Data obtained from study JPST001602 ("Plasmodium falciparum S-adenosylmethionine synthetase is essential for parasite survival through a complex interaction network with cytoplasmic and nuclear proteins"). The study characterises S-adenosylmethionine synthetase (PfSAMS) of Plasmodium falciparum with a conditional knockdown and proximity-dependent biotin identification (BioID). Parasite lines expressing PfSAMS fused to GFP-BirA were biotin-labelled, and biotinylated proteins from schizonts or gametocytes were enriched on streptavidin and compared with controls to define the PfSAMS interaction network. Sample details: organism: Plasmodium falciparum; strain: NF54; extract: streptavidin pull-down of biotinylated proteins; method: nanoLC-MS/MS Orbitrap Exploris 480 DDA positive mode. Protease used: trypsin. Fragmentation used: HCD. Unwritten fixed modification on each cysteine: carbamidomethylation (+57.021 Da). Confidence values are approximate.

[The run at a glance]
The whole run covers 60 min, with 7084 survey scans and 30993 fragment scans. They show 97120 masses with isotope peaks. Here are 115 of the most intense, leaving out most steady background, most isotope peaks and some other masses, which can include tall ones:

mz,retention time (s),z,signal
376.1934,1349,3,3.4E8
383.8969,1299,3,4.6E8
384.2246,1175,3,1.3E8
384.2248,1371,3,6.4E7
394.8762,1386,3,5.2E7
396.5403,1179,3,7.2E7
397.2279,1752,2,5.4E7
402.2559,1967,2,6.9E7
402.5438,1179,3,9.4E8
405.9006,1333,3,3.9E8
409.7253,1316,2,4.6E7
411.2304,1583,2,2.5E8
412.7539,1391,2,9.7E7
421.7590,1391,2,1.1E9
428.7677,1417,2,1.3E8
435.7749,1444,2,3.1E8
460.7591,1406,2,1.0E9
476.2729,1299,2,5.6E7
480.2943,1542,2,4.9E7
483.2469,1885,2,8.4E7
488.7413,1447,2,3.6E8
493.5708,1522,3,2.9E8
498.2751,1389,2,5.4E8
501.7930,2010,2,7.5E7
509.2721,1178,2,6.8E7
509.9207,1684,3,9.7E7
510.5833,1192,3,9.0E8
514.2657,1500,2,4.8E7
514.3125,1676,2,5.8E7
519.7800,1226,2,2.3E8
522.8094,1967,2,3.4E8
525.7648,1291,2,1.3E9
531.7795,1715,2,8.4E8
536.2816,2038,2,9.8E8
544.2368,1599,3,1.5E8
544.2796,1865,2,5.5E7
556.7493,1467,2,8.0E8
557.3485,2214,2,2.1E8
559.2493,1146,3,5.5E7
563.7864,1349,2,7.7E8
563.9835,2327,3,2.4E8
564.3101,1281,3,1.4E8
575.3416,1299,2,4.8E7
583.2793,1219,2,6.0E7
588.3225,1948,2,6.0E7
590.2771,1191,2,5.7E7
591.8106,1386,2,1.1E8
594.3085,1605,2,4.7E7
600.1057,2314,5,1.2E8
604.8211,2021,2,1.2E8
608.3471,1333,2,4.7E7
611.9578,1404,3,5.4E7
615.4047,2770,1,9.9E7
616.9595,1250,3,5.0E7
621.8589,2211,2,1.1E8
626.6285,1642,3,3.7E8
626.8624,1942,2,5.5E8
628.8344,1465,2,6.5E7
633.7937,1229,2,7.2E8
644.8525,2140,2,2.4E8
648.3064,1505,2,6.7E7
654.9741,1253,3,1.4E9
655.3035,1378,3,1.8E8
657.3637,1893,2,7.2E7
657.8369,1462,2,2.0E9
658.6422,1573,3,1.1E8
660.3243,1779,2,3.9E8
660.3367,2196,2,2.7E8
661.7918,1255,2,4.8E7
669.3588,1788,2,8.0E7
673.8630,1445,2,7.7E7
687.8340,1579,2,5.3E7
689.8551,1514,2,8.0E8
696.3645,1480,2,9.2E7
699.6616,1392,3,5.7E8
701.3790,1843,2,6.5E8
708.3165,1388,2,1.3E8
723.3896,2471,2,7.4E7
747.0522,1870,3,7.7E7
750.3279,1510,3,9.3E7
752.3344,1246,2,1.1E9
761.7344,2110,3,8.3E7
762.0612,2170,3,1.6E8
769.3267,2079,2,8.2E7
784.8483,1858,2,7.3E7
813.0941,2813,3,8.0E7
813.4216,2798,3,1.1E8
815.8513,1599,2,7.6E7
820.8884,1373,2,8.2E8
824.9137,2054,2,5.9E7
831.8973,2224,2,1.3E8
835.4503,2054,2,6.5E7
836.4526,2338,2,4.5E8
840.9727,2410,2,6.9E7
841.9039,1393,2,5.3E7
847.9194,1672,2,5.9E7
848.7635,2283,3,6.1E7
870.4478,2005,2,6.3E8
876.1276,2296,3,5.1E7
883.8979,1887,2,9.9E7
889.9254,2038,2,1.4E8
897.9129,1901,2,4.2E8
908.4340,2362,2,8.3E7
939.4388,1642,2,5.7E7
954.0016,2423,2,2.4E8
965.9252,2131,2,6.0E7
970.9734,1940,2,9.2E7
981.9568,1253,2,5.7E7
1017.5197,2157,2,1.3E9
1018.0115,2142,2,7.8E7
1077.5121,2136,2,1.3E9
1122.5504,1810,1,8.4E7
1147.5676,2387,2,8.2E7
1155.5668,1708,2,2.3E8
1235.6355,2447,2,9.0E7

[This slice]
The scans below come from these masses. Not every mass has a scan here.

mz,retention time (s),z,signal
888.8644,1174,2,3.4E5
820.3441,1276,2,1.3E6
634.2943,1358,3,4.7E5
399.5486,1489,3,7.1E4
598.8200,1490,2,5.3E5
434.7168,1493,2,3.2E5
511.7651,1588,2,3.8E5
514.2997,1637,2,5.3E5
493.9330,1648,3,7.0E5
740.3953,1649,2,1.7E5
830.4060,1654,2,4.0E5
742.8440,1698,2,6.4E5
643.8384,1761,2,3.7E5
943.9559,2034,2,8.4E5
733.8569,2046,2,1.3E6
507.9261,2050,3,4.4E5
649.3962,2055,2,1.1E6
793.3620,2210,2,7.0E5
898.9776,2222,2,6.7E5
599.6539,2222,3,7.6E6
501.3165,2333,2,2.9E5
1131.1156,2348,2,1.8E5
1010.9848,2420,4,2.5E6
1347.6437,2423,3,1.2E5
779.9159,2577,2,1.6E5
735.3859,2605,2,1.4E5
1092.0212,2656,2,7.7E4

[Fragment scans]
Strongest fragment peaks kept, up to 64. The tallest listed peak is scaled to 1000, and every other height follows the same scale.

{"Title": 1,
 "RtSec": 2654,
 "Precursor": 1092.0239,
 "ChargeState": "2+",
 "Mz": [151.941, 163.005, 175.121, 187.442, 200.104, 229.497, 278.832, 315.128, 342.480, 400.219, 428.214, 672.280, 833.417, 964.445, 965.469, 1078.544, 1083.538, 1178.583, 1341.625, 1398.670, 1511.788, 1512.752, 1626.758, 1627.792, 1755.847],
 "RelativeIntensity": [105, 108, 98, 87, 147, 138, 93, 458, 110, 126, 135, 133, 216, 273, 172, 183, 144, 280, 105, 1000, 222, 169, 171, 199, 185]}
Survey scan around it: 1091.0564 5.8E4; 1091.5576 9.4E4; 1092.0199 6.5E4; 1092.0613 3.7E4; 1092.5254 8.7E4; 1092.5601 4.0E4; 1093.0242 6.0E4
Candidate sequences:
- AQDIEDIGYTIMSELNSQR, very high
Marked peaks: 175.121: y1 | 833.417: y7 | 964.445: y8 | 1178.583: y10 | 1341.625: y11 | 1398.670: y12 | 1626.758: y14 | 1755.847: y15 | 200.104: b2 | 315.128: b3 | 428.214: b4 | 672.280: b6 | 400.219: a4

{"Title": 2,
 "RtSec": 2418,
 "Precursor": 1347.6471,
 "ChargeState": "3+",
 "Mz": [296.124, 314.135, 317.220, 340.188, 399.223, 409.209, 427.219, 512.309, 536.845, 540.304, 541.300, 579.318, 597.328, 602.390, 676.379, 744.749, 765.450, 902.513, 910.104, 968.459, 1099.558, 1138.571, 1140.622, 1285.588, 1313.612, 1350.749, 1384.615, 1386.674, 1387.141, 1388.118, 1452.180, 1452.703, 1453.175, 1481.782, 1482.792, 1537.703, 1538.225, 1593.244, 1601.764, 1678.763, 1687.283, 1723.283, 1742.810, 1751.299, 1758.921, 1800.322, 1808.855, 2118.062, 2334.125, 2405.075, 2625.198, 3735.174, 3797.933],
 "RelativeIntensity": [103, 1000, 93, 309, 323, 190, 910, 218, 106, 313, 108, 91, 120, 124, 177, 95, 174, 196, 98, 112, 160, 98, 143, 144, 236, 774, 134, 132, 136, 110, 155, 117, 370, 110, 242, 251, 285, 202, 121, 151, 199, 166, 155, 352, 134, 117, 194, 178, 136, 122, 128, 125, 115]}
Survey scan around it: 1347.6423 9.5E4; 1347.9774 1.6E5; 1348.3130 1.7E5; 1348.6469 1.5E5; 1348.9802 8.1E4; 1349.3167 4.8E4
Candidate sequences:
- SPELIGAGDQGIMFGYATDETENYMPLTHHYATLLGK, very high
Marked peaks: 317.220: y3 | 602.390: y6 | 765.450: y7 | 902.513: y8 | 1140.622: y10 | 1350.749: y12 | 1481.782: y13 | 1758.921: y15 | 2118.062: y18 | 2334.125: y20 | 2625.198: y23 | 1386.674: y24^2 | 1452.180: y25^2 | 1687.283: y30^2 | 1751.299: y32^2 | 314.135: b3 | 427.219: b4 | 540.304: b5 | 597.328: b6 | 968.459: b10 | 1138.571: b12 | 1808.855: b18 | 1678.763: y30-NH3^2 | 1742.810: y32-NH3^2 | 296.124: b3-H2O | 409.209: b4-H2O | 579.318: b6-H2O | 399.223: a4 | 512.309: a5 | 340.188: internal-PEL

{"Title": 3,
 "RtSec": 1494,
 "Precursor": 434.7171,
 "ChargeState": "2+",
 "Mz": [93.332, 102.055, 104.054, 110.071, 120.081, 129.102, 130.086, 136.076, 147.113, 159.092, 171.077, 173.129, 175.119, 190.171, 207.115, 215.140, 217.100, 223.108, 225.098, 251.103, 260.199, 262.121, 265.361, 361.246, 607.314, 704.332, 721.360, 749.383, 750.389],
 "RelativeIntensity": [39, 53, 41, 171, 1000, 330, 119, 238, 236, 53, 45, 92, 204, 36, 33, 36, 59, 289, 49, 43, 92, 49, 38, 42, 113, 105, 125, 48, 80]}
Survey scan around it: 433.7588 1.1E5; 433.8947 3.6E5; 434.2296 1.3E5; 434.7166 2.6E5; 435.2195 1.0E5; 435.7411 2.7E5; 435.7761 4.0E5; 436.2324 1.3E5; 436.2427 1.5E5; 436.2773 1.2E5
Candidate sequences:
- FNMDTLK, high
Marked peaks: 147.113: y1 | 260.199: y2 | 361.246: y3 | 607.314: y5 | 721.360: y6 | 262.121: b2 | 129.102: y1-H2O | 130.086: y1-NH3 | 704.332: y6-NH3 | 215.140: internal-TL | 104.054: imm. M | 120.081: imm. F

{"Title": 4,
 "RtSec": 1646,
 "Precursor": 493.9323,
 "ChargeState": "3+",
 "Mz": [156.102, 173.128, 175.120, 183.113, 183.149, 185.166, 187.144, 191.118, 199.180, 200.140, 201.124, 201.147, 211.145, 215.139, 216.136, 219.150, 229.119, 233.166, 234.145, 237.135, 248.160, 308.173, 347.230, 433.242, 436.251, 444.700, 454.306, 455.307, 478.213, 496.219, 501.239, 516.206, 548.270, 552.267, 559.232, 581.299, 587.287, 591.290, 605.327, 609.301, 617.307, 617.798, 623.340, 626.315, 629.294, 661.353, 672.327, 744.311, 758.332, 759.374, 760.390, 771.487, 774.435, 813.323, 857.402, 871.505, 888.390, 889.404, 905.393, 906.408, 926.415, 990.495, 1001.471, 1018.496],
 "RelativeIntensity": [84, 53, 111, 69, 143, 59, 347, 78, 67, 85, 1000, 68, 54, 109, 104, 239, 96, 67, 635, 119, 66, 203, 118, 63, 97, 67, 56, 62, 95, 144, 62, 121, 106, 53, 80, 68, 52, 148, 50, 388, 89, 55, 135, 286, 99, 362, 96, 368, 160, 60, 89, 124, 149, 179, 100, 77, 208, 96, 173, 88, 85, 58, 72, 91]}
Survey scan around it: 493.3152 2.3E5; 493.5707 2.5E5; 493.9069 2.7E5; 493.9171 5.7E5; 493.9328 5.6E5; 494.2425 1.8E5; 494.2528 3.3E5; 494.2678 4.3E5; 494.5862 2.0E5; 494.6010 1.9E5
Candidate sequences:
- VHGDSLPILDNATK, very high
Marked peaks: 248.160: y2 | 433.242: y4 | 548.270: y5 | 661.353: y6 | 774.435: y7 | 871.505: y8 | 436.251: y8^2 | 237.135: b2 | 496.219: b5 | 609.301: b6 | 581.299: b11^2 | 478.213: b5-H2O | 591.290: b6-H2O
Likely also present: DIDREDIEFISK, charge 3, m/z 493.92; its peaks: 229.119: b2 | 234.145: y2 | 347.230: y3 | 623.340: y5 | 629.294: b5 | 857.402: b7

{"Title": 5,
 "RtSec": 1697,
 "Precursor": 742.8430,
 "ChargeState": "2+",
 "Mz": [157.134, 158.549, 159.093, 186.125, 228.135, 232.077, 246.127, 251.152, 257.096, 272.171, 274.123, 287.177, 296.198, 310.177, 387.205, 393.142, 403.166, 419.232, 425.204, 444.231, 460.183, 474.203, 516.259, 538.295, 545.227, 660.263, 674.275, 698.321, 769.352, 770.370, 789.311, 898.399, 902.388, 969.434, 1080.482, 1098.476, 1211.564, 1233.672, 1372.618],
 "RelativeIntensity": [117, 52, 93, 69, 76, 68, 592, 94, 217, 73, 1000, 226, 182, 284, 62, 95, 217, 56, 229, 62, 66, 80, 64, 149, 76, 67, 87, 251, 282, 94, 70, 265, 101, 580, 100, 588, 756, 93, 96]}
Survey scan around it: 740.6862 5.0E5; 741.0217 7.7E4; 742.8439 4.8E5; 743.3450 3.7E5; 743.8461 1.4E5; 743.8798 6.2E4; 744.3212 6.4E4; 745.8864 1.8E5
Candidate sequences:
- ICLEAEACIDYK, very high
Marked peaks: 310.177: y2 | 425.204: y3 | 538.295: y4 | 698.321: y5 | 769.352: y6 | 898.399: y7 | 969.434: y8 | 1098.476: y9 | 1211.564: y10 | 274.123: b2 | 387.205: b3 | 1080.482: y9-H2O | 246.127: a2 | 232.077: internal-AC | 403.166: internal-CLE | 474.203: internal-CLEA

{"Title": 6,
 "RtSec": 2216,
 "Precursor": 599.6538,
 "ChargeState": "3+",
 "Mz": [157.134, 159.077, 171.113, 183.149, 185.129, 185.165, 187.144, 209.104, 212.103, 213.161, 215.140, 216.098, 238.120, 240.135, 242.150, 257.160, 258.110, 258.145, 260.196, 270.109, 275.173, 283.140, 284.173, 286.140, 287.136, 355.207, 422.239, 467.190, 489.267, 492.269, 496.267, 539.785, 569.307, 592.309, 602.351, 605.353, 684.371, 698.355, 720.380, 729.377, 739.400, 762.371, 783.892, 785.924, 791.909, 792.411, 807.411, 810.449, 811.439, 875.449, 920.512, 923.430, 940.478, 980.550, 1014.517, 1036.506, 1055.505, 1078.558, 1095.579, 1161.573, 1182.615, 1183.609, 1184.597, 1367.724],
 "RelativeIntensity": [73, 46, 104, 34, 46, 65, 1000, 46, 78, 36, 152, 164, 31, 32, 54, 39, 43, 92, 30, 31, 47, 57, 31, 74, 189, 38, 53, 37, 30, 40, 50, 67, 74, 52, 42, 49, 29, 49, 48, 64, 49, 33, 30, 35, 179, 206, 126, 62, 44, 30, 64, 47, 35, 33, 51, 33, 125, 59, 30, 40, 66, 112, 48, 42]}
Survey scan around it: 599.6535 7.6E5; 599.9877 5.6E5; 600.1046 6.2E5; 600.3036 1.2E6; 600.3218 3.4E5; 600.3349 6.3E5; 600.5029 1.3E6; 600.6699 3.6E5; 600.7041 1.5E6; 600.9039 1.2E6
Candidate sequences:
- TISQALKDELEFFQK, very high
Marked peaks: 275.173: y2 | 422.239: y3 | 569.307: y4 | 698.355: y5 | 811.439: y6 | 940.478: y7 | 1055.505: y8 | 1183.609: y9 | 592.309: y9^2 | 1367.724: y11 | 684.371: y11^2 | 791.909: y13^2 | 215.140: b2 | 257.160: y2-H2O | 258.145: y2-NH3 | 739.400: y12-H2O^2 | 187.144: a2 | 157.134: internal-AL-CO | 185.129: internal-AL | 216.098: internal-SQ | 287.136: internal-SQA | 792.411: y13^2 13C

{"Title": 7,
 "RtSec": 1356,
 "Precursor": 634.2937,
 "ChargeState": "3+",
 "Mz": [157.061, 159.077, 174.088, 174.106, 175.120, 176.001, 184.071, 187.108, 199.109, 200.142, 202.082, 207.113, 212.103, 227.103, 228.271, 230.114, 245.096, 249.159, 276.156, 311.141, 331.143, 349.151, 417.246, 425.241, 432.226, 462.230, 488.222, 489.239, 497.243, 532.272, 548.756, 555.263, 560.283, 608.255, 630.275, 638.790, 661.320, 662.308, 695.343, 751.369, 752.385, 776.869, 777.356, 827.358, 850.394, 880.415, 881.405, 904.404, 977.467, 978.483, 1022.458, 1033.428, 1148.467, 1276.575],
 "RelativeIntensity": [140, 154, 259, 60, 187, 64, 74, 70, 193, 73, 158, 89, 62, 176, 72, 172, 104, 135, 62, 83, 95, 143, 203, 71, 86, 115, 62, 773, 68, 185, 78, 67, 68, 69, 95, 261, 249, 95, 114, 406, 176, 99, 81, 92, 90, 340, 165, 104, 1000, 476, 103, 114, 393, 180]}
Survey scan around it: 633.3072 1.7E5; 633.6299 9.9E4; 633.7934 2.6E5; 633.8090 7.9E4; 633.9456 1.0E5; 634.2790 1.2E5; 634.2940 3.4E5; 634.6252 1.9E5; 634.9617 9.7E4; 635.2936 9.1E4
Candidate sequences:
- NSFYIKDENEEDIER, very high
Marked peaks: 175.120: y1 | 417.246: y3 | 532.272: y4 | 661.320: y5 | 904.404: y7 | 1033.428: y8 | 1148.467: y9 | 1276.575: y10 | 638.790: y10^2 | 776.869: y12^2 | 850.394: y13^2 | 202.082: b2 | 349.151: b3 | 630.275: y10-NH3^2 | 184.071: b2-H2O | 331.143: b3-H2O | 174.088: a2

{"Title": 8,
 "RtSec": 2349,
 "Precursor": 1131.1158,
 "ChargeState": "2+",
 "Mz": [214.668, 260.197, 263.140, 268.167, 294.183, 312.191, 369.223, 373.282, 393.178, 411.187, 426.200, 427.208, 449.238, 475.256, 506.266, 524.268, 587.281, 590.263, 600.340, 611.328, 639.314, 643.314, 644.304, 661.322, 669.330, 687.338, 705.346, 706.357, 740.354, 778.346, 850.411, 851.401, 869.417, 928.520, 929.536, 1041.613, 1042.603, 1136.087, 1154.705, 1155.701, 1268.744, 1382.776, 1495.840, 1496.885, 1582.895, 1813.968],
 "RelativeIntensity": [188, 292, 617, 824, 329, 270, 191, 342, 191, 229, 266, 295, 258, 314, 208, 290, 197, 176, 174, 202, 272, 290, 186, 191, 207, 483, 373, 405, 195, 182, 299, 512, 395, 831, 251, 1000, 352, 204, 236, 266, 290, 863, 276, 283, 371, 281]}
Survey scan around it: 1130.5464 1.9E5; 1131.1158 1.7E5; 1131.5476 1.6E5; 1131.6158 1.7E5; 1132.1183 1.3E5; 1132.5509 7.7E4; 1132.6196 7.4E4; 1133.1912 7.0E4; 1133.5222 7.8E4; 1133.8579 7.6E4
Candidate sequences:
- ATIYTESINNIINNNNVLLK, very high
Marked peaks: 260.197: y2 | 373.282: y3 | 928.520: y8 | 1041.613: y9 | 1154.705: y10 | 1268.744: y11 | 1382.776: y12 | 1495.840: y13 | 1582.895: y14 | 449.238: b4 | 268.167: b3-H2O | 661.322: b6-H2O | 1155.701: y10 13C

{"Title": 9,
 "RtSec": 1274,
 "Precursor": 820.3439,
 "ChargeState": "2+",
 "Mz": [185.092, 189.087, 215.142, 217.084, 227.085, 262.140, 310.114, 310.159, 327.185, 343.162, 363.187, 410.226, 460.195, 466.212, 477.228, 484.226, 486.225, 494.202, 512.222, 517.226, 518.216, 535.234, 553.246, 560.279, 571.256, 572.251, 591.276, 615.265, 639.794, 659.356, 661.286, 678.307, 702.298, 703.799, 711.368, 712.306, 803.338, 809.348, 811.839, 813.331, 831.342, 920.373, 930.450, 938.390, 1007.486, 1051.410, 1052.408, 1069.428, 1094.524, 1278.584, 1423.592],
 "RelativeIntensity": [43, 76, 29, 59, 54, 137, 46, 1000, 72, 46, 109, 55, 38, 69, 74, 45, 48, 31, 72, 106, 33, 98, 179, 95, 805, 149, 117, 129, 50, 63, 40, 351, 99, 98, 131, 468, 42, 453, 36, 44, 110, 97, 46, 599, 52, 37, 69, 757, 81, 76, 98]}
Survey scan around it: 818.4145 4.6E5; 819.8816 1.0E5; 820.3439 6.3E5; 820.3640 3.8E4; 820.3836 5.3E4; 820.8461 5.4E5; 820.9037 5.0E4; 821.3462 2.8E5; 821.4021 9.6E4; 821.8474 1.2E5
Candidate sequences:
- SEK(+226.08)MEMSNNTDK, high
Marked peaks: 262.140: y2 | 363.187: y3 | 477.228: y4 | 591.276: y5 | 678.307: y6 | 809.348: y7 | 938.390: y8 | 1069.428: y9 | 1423.592: y10 | 712.306: y10^2 | 217.084: b2 | 571.256: b3 | 702.298: b4 | 831.342: b5 | 661.286: y6-NH3 | 920.373: y8-H2O | 1051.410: y9-H2O | 1052.408: y9-NH3 | 703.799: y10-NH3^2 | 553.246: b3-H2O | 813.331: b5-H2O | 189.087: a2 | 811.839: parent-NH3^2 | 466.212: internal-EK(+226.08)-H2O | 484.226: internal-EK(+226.08) | 486.225: internal-K(+226.08)M | 615.265: internal-EK(+226.08)M

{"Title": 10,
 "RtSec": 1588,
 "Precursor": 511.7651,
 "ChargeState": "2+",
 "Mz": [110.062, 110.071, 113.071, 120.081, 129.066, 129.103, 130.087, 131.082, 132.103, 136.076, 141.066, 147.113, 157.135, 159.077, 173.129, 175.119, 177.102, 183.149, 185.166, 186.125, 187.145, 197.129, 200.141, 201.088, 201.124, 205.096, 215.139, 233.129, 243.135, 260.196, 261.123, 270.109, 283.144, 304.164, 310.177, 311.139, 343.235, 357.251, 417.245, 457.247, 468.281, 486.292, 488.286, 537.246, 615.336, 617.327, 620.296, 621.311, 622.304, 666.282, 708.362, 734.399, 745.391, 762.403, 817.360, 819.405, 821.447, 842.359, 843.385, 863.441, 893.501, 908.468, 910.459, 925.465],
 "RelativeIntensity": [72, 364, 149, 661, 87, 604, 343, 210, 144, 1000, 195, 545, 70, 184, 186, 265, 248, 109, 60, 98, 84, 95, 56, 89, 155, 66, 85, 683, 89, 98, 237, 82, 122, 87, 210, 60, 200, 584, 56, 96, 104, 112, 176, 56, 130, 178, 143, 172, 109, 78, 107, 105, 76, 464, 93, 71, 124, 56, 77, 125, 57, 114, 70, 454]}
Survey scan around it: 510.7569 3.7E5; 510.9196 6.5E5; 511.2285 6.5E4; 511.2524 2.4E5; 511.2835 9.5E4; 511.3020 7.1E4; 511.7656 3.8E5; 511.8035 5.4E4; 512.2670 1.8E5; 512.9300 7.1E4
Candidate sequences:
- PYFEEPLK, very high
Marked peaks: 147.113: y1 | 260.196: y2 | 357.251: y3 | 486.292: y4 | 615.336: y5 | 762.403: y6 | 925.465: y7 | 261.123: b2 | 666.282: b5 | 129.103: y1-H2O | 130.087: y1-NH3 | 468.281: y4-H2O | 233.129: a2 | 283.144: internal-YF-CO | 311.139: internal-YF | 120.081: imm. F | 136.076: imm. Y

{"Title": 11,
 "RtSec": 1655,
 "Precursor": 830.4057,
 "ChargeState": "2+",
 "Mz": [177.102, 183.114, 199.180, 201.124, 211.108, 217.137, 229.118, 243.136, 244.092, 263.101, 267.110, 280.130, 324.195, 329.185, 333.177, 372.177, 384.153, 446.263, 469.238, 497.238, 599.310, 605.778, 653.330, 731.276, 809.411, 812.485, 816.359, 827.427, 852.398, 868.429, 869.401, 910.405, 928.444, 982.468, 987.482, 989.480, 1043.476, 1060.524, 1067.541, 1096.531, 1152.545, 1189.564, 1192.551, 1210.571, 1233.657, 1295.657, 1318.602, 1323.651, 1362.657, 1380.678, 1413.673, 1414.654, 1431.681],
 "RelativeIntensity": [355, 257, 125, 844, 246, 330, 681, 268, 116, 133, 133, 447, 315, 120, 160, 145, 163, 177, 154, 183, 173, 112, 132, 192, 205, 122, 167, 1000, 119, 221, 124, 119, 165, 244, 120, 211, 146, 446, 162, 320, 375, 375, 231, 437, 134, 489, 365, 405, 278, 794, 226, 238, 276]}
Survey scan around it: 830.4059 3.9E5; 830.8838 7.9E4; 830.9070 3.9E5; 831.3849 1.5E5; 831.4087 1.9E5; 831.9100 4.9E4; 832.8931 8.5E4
Candidate sequences:
- EVLEEARPGDNIGFN, very high
Marked peaks: 280.130: y2 | 989.480: y9 | 1060.524: y10 | 1189.564: y11 | 1318.602: y12 | 1431.681: y13 | 229.118: b2 | 827.427: b7 | 1096.531: b10 | 1210.571: b11 | 1323.651: b12 | 1380.678: b13 | 263.101: y2-NH3 | 816.359: y8-NH3 | 1413.673: y13-H2O | 1414.654: y13-NH3 | 211.108: b2-H2O | 324.195: b3-H2O | 809.411: b7-H2O | 1192.551: b11-H2O | 653.330: b12-H2O^2 | 1362.657: b13-H2O | 201.124: a2 | 1295.657: a12 | 243.136: internal-LE | 372.177: internal-LEE | 384.153: internal-PGDN | 497.238: internal-PGDNI

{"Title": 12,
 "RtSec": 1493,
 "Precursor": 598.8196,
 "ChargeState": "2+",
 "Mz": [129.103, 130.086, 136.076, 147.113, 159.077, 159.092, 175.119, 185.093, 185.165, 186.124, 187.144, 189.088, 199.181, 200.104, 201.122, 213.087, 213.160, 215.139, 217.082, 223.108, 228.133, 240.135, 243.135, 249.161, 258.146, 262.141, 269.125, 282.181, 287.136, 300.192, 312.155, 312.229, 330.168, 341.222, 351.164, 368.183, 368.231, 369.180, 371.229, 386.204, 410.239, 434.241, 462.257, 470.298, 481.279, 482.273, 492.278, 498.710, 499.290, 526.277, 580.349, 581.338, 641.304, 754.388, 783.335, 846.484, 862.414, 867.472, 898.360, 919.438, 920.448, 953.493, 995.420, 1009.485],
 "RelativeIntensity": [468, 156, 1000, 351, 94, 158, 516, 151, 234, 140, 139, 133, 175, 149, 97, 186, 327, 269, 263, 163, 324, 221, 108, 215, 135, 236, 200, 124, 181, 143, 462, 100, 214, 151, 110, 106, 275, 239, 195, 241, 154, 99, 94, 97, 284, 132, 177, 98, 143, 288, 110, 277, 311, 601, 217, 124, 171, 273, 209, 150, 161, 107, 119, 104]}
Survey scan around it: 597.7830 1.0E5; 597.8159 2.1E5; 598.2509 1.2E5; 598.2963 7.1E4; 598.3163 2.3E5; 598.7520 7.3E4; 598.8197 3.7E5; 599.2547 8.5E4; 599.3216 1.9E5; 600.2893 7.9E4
Candidate sequences:
- DTLIIDHVDR, very high
Marked peaks: 175.119: y1 | 526.277: y4 | 641.304: y5 | 754.388: y6 | 867.472: y7 | 434.241: y7^2 | 217.082: b2 | 330.168: b3 | 369.180: y6-NH3^2 | 482.273: y8-NH3^2 | 312.155: b3-H2O | 189.088: a2

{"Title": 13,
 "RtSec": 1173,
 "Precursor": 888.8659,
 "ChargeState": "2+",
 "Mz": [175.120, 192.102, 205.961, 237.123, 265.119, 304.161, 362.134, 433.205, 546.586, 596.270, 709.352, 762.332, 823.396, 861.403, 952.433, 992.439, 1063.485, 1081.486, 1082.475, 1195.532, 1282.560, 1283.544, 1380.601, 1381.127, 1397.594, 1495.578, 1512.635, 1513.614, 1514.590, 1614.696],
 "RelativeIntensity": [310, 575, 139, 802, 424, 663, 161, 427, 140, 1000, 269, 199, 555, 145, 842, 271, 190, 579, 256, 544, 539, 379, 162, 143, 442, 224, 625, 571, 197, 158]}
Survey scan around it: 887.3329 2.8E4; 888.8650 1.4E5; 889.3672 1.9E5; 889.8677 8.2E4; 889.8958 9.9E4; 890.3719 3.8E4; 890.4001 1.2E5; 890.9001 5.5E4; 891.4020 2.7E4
Candidate sequences:
- YTDDSNEENIYEER, very high
Marked peaks: 175.120: y1 | 304.161: y2 | 433.205: y3 | 596.270: y4 | 709.352: y5 | 823.396: y6 | 952.433: y7 | 1081.486: y8 | 1195.532: y9 | 1282.560: y10 | 1397.594: y11 | 1512.635: y12 | 265.119: b2 | 1063.485: y8-H2O | 1495.578: y12-NH3 | 362.134: b3-H2O | 237.123: a2

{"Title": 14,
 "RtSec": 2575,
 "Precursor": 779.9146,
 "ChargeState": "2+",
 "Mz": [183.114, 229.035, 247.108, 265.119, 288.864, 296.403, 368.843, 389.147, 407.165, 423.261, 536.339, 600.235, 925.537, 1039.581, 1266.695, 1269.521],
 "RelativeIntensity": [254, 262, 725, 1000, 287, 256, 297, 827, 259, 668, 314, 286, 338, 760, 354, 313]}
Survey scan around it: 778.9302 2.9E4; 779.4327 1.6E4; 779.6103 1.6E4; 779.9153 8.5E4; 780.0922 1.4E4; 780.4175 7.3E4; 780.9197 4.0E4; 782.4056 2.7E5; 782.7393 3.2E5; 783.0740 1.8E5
Candidate sequences:
- EYNLNEFLIYIK, high
Marked peaks: 423.261: y3 | 536.339: y4 | 925.537: y7 | 1039.581: y8 | 1266.695: y10 | 389.147: b3-H2O | 265.119: a2

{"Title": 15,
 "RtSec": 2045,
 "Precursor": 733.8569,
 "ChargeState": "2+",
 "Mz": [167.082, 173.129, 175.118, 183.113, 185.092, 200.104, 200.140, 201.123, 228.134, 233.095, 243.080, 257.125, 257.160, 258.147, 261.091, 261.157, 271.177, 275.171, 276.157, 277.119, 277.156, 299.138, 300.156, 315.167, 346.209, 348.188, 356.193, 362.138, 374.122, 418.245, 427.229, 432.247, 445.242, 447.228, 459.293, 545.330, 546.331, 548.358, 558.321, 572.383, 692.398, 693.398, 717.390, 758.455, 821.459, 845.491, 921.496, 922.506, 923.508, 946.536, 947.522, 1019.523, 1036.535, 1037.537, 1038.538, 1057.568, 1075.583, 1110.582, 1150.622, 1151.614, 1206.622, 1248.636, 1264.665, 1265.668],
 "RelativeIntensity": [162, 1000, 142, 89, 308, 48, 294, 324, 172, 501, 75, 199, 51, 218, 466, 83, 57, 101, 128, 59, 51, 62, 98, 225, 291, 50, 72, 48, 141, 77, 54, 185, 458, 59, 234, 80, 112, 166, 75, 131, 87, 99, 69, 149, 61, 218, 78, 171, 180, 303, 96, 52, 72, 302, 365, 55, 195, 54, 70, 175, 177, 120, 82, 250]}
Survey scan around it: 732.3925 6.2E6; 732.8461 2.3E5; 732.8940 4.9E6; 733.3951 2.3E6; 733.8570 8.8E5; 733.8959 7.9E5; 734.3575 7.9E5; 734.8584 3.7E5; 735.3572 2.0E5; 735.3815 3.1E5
Candidate sequences:
- EMMETSWLLAQK, very high
Marked peaks: 275.171: y2 | 346.209: y3 | 459.293: y4 | 572.383: y5 | 758.455: y6 | 845.491: y7 | 946.536: y8 | 1075.583: y9 | 1206.622: y10 | 261.091: b2 | 257.160: y2-H2O | 258.147: y2-NH3 | 1057.568: y9-H2O | 243.080: b2-H2O | 374.122: b3-H2O | 233.095: a2 | 362.138: internal-MET

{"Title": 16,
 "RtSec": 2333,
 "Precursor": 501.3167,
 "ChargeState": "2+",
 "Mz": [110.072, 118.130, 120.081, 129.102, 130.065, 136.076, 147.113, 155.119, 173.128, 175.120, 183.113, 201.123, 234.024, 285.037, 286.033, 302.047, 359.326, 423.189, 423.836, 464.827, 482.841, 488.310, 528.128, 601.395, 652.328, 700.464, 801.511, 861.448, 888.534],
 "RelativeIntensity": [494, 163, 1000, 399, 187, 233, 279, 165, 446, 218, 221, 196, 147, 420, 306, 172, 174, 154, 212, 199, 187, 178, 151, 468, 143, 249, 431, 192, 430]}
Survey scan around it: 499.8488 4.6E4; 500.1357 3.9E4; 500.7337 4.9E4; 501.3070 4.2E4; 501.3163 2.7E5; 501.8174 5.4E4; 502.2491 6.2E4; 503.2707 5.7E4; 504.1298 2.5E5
Candidate sequences:
- LSTVLDLLK, very high
Marked peaks: 147.113: y1 | 488.310: y4 | 601.395: y5 | 700.464: y6 | 801.511: y7 | 888.534: y8 | 201.123: b2 | 129.102: y1-H2O | 183.113: b2-H2O | 173.128: a2

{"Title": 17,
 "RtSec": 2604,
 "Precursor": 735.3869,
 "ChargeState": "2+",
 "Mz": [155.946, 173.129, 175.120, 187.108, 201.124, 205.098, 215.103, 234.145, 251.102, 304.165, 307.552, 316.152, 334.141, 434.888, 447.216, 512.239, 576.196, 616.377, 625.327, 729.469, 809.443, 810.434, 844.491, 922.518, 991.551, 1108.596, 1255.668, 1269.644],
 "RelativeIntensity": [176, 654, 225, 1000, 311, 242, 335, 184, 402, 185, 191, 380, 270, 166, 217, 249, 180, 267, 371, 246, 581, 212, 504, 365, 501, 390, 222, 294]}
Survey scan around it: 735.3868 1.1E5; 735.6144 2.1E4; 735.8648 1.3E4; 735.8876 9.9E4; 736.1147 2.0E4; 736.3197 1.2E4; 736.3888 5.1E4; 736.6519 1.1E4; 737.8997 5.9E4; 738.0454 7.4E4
Candidate sequences:
- SLDYFDILNTIR, very high
Marked peaks: 175.120: y1 | 616.377: y5 | 729.469: y6 | 844.491: y7 | 991.551: y8 | 1269.644: y10 | 201.124: b2 | 316.152: b3 | 173.129: a2

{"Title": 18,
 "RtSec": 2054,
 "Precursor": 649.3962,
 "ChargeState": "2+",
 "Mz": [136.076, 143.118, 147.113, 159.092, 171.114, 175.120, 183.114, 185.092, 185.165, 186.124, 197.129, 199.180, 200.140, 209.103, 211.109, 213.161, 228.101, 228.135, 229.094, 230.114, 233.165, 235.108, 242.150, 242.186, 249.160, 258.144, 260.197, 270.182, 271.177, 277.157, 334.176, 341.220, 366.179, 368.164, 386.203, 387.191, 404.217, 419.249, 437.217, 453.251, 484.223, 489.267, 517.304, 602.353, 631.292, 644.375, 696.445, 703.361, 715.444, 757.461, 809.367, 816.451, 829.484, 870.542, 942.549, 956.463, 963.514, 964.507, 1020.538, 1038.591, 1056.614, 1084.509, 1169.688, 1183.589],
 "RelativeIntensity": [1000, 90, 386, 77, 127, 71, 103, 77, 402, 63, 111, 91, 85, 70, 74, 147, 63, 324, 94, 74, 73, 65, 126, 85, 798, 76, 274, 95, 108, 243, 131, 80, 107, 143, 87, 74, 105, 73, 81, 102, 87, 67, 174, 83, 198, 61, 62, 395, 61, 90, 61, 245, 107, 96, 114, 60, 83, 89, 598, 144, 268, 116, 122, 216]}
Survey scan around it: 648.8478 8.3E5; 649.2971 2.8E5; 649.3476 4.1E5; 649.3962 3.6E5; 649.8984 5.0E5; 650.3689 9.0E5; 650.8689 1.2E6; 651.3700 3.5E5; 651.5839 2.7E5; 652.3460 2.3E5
Candidate sequences:
- KLNLNLLNDLK, very high
Marked peaks: 147.113: y1 | 260.197: y2 | 489.267: y4 | 602.353: y5 | 715.444: y6 | 829.484: y7 | 942.549: y8 | 1056.614: y9 | 1169.688: y10 | 242.186: b2 | 696.445: b6 | 1038.591: b9
Likely also present: IYGFLGELQEK, charge 2, m/z 648.85; its peaks: 277.157: b2 | 334.176: b3 | 404.217: y3 | 703.361: y6 | 816.451: y7 | 963.514: y8 | 1020.538: y9

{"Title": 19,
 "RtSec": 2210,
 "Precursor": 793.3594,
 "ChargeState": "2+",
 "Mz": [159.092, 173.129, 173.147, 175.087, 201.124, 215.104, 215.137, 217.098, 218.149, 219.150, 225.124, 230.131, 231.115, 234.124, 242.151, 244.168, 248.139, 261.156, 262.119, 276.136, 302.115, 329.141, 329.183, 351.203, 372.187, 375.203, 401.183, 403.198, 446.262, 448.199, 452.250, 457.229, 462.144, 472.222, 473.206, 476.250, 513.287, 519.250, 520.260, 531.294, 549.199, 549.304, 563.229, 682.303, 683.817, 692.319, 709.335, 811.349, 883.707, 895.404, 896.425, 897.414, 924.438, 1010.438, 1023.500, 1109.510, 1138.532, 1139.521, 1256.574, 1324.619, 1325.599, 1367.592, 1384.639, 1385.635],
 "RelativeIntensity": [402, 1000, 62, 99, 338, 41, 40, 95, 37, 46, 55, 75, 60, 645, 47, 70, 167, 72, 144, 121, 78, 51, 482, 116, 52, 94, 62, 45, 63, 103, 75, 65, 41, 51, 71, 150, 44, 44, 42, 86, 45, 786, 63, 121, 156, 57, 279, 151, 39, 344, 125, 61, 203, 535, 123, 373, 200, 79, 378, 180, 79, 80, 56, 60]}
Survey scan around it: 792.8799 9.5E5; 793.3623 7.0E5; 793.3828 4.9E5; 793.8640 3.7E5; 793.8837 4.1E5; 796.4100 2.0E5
Candidate sequences:
- NFWDVIEYEENK, high
Marked peaks: 261.156: y2 | 519.250: y4 | 682.303: y5 | 811.349: y6 | 924.438: y7 | 1023.500: y8 | 1138.532: y9 | 1324.619: y10 | 262.119: b2 | 448.199: b3 | 563.229: b4 | 372.187: y3-H2O | 234.124: a2 | 401.183: internal-WDV | 457.229: internal-DVIE | 159.092: imm. W
Likely also present: SIQFVDWCPTGFK, charge 2, m/z 792.88; its peaks: 201.124: b2 | 329.183: b3 | 351.203: y3 | 452.250: y4 | 476.250: b4 | 549.304: y5 | 709.335: y6 | 1010.438: y8 | 1109.510: y9 | 1256.574: y10 | 1384.639: y11

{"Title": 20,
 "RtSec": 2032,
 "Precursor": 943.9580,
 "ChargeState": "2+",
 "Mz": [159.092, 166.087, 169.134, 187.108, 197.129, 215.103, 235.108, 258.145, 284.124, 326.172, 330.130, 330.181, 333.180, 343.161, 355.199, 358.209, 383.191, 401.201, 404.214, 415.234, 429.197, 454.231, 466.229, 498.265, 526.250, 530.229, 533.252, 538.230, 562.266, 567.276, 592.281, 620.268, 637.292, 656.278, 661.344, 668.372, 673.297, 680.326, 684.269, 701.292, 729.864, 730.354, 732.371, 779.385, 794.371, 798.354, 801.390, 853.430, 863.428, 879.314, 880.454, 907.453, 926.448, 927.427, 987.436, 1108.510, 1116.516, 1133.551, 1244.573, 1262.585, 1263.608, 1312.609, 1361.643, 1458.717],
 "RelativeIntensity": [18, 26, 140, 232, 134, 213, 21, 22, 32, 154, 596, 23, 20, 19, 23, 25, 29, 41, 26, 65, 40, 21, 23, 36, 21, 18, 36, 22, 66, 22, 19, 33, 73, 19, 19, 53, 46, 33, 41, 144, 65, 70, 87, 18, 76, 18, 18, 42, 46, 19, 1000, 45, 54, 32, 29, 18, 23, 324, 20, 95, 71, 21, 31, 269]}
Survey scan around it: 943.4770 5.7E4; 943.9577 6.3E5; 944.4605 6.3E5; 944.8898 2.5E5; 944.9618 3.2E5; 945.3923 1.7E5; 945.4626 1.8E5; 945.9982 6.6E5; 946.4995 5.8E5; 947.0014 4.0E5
Candidate sequences:
- DVDVPVEPEINFEAADK, very high
Marked peaks: 333.180: y3 | 404.214: y4 | 533.252: y5 | 680.326: y6 | 794.371: y7 | 907.453: y8 | 454.231: y8^2 | 1133.551: y10 | 567.276: y10^2 | 1262.585: y11 | 1361.643: y12 | 1458.717: y13 | 729.864: y13^2 | 779.385: y14^2 | 215.103: b2 | 330.130: b3 | 429.197: b4 | 526.250: b5 | 1116.516: y10-NH3 | 1244.573: y11-H2O | 187.108: a2 | 401.201: a4 | 169.134: internal-VP-CO | 197.129: internal-VP | 326.172: internal-PVE

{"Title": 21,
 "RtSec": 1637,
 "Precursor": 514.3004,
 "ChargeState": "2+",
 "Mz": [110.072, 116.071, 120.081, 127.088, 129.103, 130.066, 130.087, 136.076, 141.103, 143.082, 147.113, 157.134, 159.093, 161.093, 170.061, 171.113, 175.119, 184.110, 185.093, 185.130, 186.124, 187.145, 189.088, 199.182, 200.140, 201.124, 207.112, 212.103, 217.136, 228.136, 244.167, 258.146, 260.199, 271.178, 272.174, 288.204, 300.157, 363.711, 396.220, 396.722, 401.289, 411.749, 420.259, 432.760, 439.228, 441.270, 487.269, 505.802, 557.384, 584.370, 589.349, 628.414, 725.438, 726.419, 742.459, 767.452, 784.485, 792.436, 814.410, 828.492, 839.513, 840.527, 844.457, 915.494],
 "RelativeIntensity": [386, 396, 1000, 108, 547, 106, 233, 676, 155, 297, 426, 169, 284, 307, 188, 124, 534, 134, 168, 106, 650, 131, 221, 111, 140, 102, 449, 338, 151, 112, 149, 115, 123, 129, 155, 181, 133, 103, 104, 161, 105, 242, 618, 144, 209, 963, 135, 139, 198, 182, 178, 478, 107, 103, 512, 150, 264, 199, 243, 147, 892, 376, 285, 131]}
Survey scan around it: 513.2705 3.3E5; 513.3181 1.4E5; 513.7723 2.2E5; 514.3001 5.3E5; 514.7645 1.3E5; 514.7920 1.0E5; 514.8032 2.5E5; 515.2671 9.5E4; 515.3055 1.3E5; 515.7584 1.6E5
Candidate sequences:
- STPNLNIIR, very high
Marked peaks: 175.119: y1 | 288.204: y2 | 401.289: y3 | 628.414: y5 | 742.459: y6 | 839.513: y7 | 420.259: y7^2 | 189.088: b2 | 271.178: y2-NH3 | 725.438: y6-NH3 | 411.749: y7-NH3^2 | 161.093: a2 | 258.146: a3 | 439.228: internal-PNLN

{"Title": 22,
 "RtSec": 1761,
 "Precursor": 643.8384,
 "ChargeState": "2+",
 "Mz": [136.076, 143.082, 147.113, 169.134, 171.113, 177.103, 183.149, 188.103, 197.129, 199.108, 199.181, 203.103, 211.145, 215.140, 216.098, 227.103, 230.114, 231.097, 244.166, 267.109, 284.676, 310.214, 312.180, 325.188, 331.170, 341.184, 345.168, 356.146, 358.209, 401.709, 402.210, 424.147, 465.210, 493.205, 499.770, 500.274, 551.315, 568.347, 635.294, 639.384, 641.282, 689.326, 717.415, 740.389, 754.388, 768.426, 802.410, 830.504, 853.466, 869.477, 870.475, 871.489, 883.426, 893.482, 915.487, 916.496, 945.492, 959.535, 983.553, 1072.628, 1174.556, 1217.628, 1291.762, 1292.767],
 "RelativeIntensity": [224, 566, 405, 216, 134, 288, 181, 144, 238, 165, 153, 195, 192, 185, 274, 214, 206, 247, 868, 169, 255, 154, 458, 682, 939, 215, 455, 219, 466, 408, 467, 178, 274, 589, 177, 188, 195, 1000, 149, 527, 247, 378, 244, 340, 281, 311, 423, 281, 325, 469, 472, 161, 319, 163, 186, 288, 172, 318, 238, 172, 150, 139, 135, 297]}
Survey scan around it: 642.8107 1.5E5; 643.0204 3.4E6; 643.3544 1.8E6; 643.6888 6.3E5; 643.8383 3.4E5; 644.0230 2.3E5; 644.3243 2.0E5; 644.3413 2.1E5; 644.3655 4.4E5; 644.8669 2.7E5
Candidate sequences:
- GFTQISETYLK, high
Marked peaks: 147.113: y1 | 740.389: y6 | 853.466: y7 | 177.103: a2 | 136.076: imm. Y
Likely also present: AAPEEHPVLLTEAPLNPK, charge 3, m/z 642.69; its peaks: 143.082: b2 | 244.166: y2 | 358.209: y3 | 568.347: y5 | 639.384: y6 | 768.426: y7 | 869.477: y8 | 1291.762: y12

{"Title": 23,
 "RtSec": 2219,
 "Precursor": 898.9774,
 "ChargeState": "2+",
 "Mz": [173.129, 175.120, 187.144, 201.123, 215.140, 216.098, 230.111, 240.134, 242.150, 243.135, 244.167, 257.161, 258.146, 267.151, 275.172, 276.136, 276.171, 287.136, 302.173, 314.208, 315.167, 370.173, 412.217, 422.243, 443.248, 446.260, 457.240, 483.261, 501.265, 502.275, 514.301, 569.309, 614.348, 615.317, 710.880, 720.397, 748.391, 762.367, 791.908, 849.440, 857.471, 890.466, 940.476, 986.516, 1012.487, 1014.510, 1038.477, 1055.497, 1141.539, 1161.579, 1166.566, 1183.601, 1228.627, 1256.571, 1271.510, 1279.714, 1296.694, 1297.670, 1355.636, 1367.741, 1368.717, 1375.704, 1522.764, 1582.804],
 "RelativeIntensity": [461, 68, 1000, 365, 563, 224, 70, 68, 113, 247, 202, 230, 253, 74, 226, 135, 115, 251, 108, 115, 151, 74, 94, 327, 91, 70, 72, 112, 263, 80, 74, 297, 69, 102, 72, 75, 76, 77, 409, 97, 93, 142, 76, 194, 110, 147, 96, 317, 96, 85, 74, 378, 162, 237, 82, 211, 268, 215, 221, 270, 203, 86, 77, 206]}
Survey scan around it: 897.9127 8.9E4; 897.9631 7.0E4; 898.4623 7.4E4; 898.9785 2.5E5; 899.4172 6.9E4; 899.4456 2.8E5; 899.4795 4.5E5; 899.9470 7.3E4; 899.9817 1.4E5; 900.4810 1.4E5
Same neutral mass as scan 6, at another charge and at about the same time. Shared peaks include scan 6's y2, y3, y4, y7, y8, y9, y11 and y13^2.
Candidate sequences:
- TISQALKDELEFFQK, very high
Marked peaks: 275.172: y2 | 422.243: y3 | 569.309: y4 | 940.476: y7 | 1055.497: y8 | 1183.601: y9 | 1296.694: y10 | 1367.741: y11 | 748.391: y12^2 | 1582.804: y13 | 791.908: y13^2 | 215.140: b2 | 302.173: b3 | 501.265: b5 | 614.348: b6 | 857.471: b8 | 986.516: b9 | 1228.627: b11 | 1375.704: b12 | 1522.764: b13 | 257.161: y2-H2O | 258.146: y2-NH3 | 1038.477: y8-NH3 | 1166.566: y9-NH3 | 412.217: b4-H2O | 483.261: b5-H2O | 187.144: a2 | 890.466: parent-NH3^2 | 216.098: internal-SQ | 243.135: internal-EL | 276.136: internal-FQ | 287.136: internal-SQA
Likely also present: SILEVDEYEFSELPK, charge 2, m/z 899.45; its peaks: 201.123: b2 | 244.167: y2 | 314.208: b3 | 443.248: b4 | 720.397: y6 | 1141.539: y9 | 1256.571: y10 | 1355.636: y11

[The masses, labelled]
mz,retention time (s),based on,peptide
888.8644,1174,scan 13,YTDDSNEENIYEER
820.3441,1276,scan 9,SEK(+226.08)MEMSNNTDK
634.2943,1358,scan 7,NSFYIKDENEEDIER
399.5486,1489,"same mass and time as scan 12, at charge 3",DTLIIDHVDR
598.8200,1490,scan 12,DTLIIDHVDR
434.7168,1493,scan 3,FNMDTLK
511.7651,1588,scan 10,PYFEEPLK
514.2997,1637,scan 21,STPNLNIIR
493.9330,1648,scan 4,VHGDSLPILDNATK
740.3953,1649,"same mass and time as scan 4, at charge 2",VHGDSLPILDNATK
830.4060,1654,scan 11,EVLEEARPGDNIGFN
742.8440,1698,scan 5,ICLEAEACIDYK
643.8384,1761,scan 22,GFTQISETYLK
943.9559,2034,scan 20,DVDVPVEPEINFEAADK
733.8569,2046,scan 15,EMMETSWLLAQK
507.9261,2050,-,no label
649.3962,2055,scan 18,KLNLNLLNDLK
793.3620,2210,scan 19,NFWDVIEYEENK
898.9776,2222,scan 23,TISQALKDELEFFQK
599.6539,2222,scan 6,TISQALKDELEFFQK
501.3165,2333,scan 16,LSTVLDLLK
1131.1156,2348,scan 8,ATIYTESINNIINNNNVLLK
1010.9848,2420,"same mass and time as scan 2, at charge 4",SPELIGAGDQGIMFGYATDETENYMPLTHHYATLLGK
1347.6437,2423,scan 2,SPELIGAGDQGIMFGYATDETENYMPLTHHYATLLGK
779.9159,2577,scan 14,EYNLNEFLIYIK
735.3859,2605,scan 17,SLDYFDILNTIR
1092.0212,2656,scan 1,AQDIEDIGYTIMSELNSQR